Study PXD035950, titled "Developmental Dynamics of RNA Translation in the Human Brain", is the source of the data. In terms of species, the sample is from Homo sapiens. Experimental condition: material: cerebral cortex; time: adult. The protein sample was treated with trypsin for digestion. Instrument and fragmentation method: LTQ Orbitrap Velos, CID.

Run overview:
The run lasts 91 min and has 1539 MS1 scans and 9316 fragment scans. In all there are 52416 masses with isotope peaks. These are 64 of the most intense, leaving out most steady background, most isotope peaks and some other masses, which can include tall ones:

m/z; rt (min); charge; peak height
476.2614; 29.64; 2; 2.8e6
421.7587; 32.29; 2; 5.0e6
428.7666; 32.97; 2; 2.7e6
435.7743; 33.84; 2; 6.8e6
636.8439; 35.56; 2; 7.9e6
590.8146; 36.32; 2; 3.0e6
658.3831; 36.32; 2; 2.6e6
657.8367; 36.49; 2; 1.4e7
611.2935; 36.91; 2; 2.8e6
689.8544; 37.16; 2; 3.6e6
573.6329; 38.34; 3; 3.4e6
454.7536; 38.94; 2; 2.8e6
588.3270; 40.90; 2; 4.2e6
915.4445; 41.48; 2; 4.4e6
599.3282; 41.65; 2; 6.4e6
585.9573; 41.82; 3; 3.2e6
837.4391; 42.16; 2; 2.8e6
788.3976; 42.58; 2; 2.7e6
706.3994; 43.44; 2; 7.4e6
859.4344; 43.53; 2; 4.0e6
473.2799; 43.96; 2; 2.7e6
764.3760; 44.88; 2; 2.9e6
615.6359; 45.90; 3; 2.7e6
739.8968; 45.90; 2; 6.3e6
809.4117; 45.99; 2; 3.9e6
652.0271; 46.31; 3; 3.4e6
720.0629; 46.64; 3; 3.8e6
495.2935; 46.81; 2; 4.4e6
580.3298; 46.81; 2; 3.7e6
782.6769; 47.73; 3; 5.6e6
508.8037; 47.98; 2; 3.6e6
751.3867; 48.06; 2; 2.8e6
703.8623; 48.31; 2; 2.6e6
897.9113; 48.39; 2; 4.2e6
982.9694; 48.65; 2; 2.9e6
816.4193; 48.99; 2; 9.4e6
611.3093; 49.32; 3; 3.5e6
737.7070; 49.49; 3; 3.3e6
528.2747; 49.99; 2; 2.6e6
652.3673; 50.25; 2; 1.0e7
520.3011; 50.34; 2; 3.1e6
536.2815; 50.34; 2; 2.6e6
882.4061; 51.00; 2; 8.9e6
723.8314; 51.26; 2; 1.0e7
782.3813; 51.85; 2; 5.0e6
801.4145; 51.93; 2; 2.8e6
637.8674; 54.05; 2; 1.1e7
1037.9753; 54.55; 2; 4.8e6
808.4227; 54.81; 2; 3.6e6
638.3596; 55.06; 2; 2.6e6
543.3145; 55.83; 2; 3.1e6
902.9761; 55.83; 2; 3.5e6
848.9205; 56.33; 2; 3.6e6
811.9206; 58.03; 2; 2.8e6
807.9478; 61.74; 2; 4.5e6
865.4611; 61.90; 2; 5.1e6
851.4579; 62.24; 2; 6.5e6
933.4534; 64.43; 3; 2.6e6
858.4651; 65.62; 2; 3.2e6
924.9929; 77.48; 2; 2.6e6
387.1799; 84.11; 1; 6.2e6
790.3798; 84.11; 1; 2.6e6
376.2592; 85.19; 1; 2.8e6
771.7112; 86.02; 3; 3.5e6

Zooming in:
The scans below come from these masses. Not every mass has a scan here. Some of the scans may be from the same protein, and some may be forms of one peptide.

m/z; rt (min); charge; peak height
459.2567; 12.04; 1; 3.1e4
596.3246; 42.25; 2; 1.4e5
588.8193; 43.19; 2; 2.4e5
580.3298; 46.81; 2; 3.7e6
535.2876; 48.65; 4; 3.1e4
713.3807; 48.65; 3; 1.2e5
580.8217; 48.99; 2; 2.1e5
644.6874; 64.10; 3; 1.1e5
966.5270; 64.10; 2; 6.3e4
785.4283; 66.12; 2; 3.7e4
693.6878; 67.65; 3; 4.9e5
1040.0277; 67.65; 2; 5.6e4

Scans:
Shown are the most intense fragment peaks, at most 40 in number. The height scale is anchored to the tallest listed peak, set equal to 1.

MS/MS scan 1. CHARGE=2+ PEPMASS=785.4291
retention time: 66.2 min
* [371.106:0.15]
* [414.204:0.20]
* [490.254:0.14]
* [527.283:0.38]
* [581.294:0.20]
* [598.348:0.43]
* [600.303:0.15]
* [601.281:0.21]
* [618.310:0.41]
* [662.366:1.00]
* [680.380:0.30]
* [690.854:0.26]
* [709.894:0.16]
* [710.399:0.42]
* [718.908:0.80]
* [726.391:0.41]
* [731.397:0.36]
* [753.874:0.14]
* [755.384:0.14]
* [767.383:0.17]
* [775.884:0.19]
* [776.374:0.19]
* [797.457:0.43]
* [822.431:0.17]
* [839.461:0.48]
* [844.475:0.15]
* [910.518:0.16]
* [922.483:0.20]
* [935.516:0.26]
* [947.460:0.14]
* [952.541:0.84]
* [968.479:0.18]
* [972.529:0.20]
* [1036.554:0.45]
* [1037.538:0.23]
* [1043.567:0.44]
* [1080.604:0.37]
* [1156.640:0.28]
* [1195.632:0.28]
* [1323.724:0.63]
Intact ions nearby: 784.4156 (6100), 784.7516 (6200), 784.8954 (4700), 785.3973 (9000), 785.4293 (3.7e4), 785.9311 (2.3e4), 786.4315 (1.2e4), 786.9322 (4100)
Peptide: DNALLAQLIQDKLD, 99%
Protein: Syntaxin-binding protein 1 (STXBP1, P61764)
Labelled peaks: 490.254 is y4, 618.310 is y5, 731.397 is y6, 844.475 is y7, 972.529 is y8, 1043.567 is y9, 1156.640 is y10, 414.204 is b4, 527.283 is b5, 839.461 is b8, 952.541 is b9, 1080.604 is b10, 1195.632 is b11, 1323.724 is b12, 662.366 is b12²⁺, 718.908 is b13²⁺, 600.303 is y5-H2O, 601.281 is y5-NH3, 581.294 is b6-NH3, 822.431 is b8-NH3, 935.516 is b9-NH3, 709.894 is b13-H2O²⁺, 710.399 is b13-NH3²⁺

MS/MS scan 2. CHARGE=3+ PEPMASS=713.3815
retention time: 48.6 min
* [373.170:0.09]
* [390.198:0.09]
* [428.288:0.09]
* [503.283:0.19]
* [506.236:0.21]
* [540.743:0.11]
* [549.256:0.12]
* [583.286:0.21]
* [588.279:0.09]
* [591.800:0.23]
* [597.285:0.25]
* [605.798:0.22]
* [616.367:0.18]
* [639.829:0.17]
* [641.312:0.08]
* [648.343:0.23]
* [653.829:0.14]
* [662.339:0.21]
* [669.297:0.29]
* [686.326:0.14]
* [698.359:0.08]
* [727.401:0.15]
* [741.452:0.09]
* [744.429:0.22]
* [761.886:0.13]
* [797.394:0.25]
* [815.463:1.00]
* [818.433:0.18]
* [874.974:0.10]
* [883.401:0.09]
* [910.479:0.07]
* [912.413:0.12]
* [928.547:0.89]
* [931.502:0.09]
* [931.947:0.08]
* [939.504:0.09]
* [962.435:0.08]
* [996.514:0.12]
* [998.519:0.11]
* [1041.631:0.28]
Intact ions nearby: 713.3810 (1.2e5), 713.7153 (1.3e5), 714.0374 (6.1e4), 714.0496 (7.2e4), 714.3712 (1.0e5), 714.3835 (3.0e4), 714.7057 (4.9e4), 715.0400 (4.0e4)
Peptide: YRGEYKDNALLAQLIQDK, 99%
Protein: Syntaxin-binding protein 1 (STXBP1, P61764)
Labelled peaks: 390.198 is y3, 503.283 is y4, 616.367 is y5, 744.429 is y6, 815.463 is y7, 928.547 is y8, 1041.631 is y9, 506.236 is b4, 669.297 is b5, 797.394 is b6, 549.256 is b9²⁺, 605.798 is b10²⁺, 662.339 is b11²⁺, 761.886 is b13²⁺, 818.433 is b14²⁺, 874.974 is b15²⁺, 996.514 is b17²⁺, 373.170 is y3-NH3, 727.401 is y6-NH3, 540.743 is b9-NH3²⁺, 597.285 is b10-NH3²⁺, 653.829 is b11-NH3²⁺

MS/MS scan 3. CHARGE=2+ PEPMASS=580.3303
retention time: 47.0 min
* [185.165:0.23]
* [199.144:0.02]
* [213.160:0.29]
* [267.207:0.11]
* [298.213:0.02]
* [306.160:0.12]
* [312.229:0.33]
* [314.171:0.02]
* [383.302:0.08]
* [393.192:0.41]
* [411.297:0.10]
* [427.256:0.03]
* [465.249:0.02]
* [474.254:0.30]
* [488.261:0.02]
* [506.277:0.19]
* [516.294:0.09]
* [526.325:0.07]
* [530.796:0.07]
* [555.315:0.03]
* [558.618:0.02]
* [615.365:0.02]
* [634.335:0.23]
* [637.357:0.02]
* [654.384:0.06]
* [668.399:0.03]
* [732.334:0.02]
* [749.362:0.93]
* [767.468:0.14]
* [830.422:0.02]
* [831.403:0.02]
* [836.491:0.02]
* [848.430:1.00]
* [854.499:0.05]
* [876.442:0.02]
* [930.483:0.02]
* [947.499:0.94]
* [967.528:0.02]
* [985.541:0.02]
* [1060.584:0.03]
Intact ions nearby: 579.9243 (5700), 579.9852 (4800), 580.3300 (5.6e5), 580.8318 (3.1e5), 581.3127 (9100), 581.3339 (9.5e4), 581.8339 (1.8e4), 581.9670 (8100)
Peptide: VLVVDQLSMR, 99%
Protein: Syntaxin-binding protein 1 (STXBP1, P61764)
Labelled peaks: 306.160 is y2, 393.192 is y3, 506.277 is y4, 634.335 is y5, 749.362 is y6, 848.430 is y7, 947.499 is y8, 474.254 is y8²⁺, 1060.584 is y9, 530.796 is y9²⁺, 213.160 is b2, 312.229 is b3, 411.297 is b4, 526.325 is b5, 654.384 is b6, 767.468 is b7, 854.499 is b8, 985.541 is b9, 488.261 is y4-H2O, 732.334 is y6-NH3, 830.422 is y7-H2O, 831.403 is y7-NH3, 465.249 is y8-H2O²⁺, 637.357 is b6-NH3, 836.491 is b8-H2O, 967.528 is b9-H2O, 185.165 is a2, 383.302 is a4, 199.144 is int. VV, 314.171 is int. VVD, 427.256 is int. LVVD

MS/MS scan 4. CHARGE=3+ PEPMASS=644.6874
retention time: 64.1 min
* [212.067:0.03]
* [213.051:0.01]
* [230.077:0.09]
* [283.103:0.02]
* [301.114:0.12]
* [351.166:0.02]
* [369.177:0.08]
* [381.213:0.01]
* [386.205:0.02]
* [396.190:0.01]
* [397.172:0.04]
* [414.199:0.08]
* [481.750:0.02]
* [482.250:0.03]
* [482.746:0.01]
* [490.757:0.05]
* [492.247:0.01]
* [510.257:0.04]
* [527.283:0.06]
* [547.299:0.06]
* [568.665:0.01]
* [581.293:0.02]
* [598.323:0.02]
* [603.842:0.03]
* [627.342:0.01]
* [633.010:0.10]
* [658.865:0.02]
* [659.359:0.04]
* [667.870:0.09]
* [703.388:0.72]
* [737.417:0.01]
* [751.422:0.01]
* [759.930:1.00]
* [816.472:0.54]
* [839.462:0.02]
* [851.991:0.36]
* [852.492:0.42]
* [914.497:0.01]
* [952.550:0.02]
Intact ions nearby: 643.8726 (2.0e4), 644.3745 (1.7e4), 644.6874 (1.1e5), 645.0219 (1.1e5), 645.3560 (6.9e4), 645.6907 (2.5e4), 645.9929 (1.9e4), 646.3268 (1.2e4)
Relative to scan 1, this peptide measures about 362.20 Da heavier. The peaks in common include scan 1's b4, b5, b8 and b9.
Peptide: DNALLAQLIQDKLDAYK, 99%
Protein: Syntaxin-binding protein 1 (STXBP1, P61764)
Labelled peaks: 381.213 is y3, 737.417 is y6, 490.757 is y8²⁺, 547.299 is y9²⁺, 603.842 is y10²⁺, 667.870 is y11²⁺, 703.388 is y12²⁺, 759.930 is y13²⁺, 816.472 is y14²⁺, 851.991 is y15²⁺, 230.077 is b2, 301.114 is b3, 414.199 is b4, 527.283 is b5, 598.323 is b6, 839.462 is b8, 952.550 is b9, 481.750 is y8-H2O²⁺, 658.865 is y11-H2O²⁺, 659.359 is y11-NH3²⁺, 751.422 is y13-NH3²⁺, 212.067 is b2-H2O, 213.051 is b2-NH3, 283.103 is b3-H2O, 396.190 is b4-H2O, 397.172 is b4-NH3, 510.257 is b5-NH3, 581.293 is b6-NH3, 386.205 is a4, 852.492 is y15²⁺ isotope

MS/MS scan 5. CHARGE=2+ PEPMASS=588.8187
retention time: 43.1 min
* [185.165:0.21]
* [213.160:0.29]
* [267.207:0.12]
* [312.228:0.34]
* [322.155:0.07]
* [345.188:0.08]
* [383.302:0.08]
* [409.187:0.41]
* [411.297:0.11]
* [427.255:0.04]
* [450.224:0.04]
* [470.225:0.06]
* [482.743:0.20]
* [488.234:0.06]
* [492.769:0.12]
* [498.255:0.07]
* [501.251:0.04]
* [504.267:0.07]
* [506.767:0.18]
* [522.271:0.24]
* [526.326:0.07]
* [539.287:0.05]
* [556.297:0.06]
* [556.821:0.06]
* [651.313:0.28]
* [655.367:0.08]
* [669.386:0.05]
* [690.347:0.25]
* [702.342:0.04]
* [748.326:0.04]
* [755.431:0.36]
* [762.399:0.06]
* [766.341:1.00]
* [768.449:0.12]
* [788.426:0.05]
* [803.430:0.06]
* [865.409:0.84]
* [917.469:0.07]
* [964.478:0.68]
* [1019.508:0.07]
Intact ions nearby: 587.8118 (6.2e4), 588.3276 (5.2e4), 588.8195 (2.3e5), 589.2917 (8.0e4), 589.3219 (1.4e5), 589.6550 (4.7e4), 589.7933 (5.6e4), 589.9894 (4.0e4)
Compared with scan 3, this peptide measures about 16.98 Da heavier. Recurring here: that scan's b2, b3, b4 and b5. Moved by the same mass, divided by the ion's charge: that scan's y5 to 651.313, y6 to 766.341, y7 to 865.409, y8 to 964.478, y8²⁺ to 482.743.
Peptide: VLVVDQ[Deamidated]LSM[Oxidation]R, 99%
Protein: Syntaxin-binding protein 1 (STXBP1, P61764)
Labelled peaks: 322.155 is y2, 409.187 is y3, 522.271 is y4, 651.313 is y5, 766.341 is y6, 865.409 is y7, 964.478 is y8, 482.743 is y8²⁺, 539.287 is y9²⁺, 213.160 is b2, 312.228 is b3, 411.297 is b4, 526.326 is b5, 655.367 is b6, 768.449 is b7, 345.188 is y3-CH4SO, 702.342 is y6-CH4SO, 748.326 is y6-H2O, 185.165 is a2, 383.302 is a4, 556.821 is prec-CH4SO²⁺, 427.255 is int. LVVD

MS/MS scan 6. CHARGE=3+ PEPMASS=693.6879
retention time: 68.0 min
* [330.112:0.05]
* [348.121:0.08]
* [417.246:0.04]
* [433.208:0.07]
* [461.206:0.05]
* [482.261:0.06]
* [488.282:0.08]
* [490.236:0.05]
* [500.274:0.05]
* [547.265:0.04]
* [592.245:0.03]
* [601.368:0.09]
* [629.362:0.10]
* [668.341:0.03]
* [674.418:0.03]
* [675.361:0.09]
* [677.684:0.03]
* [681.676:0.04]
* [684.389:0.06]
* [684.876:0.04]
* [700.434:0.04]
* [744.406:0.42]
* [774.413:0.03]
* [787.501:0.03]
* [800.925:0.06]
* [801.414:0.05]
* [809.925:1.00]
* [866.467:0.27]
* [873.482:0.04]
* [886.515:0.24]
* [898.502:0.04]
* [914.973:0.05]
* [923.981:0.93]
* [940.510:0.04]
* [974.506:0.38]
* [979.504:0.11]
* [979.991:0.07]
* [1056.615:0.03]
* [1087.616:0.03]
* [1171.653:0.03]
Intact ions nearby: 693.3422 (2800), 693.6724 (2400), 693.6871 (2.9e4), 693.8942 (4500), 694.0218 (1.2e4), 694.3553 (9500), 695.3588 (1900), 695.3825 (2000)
Peptide: MTDIMTEGITIVEDINKR, 99%
Protein: Syntaxin-binding protein 1 (STXBP1, P61764)
Labelled peaks: 774.413 is y6, 873.482 is y7, 1087.616 is y9, 629.362 is y11²⁺, 744.406 is y13²⁺, 809.925 is y14²⁺, 866.467 is y15²⁺, 923.981 is y16²⁺, 974.506 is y17²⁺, 348.121 is b3, 461.206 is b4, 592.245 is b5, 684.876 is y12-H2O²⁺, 800.925 is y14-H2O²⁺, 801.414 is y14-NH3²⁺, 914.973 is y16-H2O²⁺, 330.112 is b3-H2O, 433.208 is a4

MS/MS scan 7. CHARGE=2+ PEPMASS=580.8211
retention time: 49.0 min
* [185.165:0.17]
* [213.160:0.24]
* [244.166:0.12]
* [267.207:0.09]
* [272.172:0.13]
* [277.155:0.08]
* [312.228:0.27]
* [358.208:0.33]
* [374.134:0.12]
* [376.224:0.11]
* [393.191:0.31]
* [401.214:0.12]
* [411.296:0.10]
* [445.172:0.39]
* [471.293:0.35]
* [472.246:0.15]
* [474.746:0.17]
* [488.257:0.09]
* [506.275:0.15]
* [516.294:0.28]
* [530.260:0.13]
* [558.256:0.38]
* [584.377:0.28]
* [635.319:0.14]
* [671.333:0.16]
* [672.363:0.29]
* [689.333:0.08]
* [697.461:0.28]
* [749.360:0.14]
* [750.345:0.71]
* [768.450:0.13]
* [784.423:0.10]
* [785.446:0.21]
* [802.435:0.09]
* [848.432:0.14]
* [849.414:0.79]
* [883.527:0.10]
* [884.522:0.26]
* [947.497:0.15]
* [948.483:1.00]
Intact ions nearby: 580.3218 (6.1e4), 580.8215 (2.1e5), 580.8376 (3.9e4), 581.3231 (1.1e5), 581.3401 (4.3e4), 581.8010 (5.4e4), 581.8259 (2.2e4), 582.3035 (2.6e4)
Against scan 3, this peptide measures about 0.98 Da heavier. Recurring here: scan 3's b2, b3, b4, y3 and y4. Moved by the same mass: scan 3's b7 to 768.450, y5 to 635.319, y6 to 750.345, y7 to 849.414, y8 to 948.483.
Peptide: VLVVDQ[Deamidated]LSMR, 99%
Protein: Syntaxin-binding protein 1 (STXBP1, P61764)
Labelled peaks: 393.191 is y3, 506.275 is y4, 635.319 is y5, 750.345 is y6, 849.414 is y7, 948.483 is y8, 474.746 is y8²⁺, 213.160 is b2, 312.228 is b3, 411.296 is b4, 768.450 is b7, 185.165 is a2

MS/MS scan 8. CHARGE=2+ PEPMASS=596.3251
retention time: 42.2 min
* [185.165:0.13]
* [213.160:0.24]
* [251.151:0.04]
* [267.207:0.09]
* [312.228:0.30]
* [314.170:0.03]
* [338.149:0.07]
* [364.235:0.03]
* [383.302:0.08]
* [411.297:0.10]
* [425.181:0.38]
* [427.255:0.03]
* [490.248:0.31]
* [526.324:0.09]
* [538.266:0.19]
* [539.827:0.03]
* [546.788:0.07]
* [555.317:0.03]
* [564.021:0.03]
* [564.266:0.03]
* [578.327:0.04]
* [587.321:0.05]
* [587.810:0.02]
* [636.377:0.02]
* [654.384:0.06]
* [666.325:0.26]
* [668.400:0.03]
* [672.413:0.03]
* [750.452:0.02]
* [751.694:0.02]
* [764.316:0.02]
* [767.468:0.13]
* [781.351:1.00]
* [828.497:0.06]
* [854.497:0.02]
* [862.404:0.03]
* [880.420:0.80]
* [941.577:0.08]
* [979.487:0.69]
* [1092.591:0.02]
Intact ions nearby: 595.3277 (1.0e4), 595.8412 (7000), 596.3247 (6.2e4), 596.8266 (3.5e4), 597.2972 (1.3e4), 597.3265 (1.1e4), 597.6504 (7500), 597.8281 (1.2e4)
Against scan 3, the neutral mass is about 31.99 Da heavier. Recurring here: scan 3's b2, b3, b4, b5, b6, b7 and b8. Moved by the same mass: scan 3's y2 to 338.149, y3 to 425.181, y4 to 538.266, y5 to 666.325, y6 to 781.351.
Peptide: VLVVDQLSM[Dioxidation]R, 85%
Protein: Syntaxin-binding protein 1 (STXBP1, P61764)
Labelled peaks: 338.149 is y2, 425.181 is y3, 538.266 is y4, 666.325 is y5, 781.351 is y6, 880.420 is y7, 979.487 is y8, 490.248 is y8²⁺, 546.788 is y9²⁺, 213.160 is b2, 312.228 is b3, 411.297 is b4, 526.324 is b5, 654.384 is b6, 767.468 is b7, 854.497 is b8, 862.404 is y7-H2O, 636.377 is b6-H2O, 185.165 is a2, 383.302 is a4, 587.321 is prec-H2O²⁺, 587.810 is prec-NH3²⁺, 314.170 is int. VVD, 427.255 is int. LVVD

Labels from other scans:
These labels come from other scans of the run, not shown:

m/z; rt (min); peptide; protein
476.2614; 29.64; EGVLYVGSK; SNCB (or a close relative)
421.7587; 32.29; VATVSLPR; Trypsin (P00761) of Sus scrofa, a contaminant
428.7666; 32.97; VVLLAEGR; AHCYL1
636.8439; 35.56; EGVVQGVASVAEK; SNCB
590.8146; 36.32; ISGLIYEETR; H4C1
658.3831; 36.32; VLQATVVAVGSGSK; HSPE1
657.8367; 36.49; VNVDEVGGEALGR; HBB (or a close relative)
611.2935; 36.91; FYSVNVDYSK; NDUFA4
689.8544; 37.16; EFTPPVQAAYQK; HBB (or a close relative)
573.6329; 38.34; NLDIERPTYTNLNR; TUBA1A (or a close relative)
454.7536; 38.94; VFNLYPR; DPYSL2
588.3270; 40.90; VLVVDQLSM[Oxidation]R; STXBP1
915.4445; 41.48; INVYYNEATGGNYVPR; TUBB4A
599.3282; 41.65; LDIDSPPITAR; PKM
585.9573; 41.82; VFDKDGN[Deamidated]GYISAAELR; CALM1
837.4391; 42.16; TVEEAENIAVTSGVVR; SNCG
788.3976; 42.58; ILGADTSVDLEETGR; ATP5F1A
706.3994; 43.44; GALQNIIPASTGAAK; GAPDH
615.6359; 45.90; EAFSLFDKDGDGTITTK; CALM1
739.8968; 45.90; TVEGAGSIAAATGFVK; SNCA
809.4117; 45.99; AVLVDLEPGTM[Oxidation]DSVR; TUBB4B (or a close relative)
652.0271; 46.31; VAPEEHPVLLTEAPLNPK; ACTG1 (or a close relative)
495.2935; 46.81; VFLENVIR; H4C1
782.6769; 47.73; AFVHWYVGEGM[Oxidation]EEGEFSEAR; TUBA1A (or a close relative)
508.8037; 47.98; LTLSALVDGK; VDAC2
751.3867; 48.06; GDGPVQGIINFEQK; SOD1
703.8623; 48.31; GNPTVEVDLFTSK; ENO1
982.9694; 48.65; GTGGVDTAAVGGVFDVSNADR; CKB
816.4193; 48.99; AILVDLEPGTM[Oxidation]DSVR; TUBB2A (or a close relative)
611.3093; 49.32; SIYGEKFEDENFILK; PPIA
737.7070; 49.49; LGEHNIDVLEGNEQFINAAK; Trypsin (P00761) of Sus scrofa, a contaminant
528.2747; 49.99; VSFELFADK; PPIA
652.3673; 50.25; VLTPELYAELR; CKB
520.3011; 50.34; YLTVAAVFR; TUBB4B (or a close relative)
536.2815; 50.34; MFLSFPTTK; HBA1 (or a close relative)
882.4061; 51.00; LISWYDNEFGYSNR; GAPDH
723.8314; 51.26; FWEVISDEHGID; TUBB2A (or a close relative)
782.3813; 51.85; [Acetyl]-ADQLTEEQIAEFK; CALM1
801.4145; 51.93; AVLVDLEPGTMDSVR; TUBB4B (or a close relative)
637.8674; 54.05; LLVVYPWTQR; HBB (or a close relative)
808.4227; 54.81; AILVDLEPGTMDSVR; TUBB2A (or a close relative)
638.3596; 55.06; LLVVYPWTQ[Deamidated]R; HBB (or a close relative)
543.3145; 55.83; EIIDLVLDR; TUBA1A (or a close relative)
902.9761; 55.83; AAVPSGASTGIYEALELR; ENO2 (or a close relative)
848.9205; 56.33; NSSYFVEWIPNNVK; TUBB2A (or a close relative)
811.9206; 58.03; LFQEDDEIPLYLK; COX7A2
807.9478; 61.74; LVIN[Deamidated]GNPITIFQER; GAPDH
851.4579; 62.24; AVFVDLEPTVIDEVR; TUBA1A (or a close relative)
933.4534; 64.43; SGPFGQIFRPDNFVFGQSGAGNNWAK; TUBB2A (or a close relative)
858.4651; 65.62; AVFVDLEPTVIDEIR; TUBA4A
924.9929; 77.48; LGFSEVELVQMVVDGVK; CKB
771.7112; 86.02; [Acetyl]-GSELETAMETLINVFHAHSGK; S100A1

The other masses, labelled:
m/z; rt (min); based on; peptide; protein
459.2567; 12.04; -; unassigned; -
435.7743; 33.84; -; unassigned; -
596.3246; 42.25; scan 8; VLVVDQLSM[Dioxidation]R; STXBP1
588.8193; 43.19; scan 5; VLVVDQ[Deamidated]LSM[Oxidation]R; STXBP1
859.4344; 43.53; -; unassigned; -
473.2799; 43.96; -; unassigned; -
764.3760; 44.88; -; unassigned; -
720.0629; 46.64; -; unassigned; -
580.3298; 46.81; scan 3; VLVVDQLSMR; STXBP1
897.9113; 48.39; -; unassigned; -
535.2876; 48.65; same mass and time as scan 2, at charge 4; YRGEYKDNALLAQLIQDK; STXBP1
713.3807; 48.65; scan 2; YRGEYKDNALLAQLIQDK; STXBP1
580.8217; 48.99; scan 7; VLVVDQ[Deamidated]LSMR; STXBP1
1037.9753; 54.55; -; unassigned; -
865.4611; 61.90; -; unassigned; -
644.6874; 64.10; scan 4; DNALLAQLIQDKLDAYK; STXBP1
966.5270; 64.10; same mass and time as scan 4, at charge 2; DNALLAQLIQDKLDAYK; STXBP1
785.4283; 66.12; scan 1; DNALLAQLIQDKLD; STXBP1
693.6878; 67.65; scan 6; MTDIMTEGITIVEDINKR; STXBP1
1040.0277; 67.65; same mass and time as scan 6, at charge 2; MTDIMTEGITIVEDINKR; STXBP1
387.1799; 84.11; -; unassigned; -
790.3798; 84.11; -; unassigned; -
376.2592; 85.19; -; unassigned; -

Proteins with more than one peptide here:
- Scans 1, 2, 3, 4, 5, 6, 7 and 8: 5 peptides of Syntaxin-binding protein 1 (STXBP1, P61764). These scans cover residues 30-39, 47-64 and 191-213 of its 594 residues.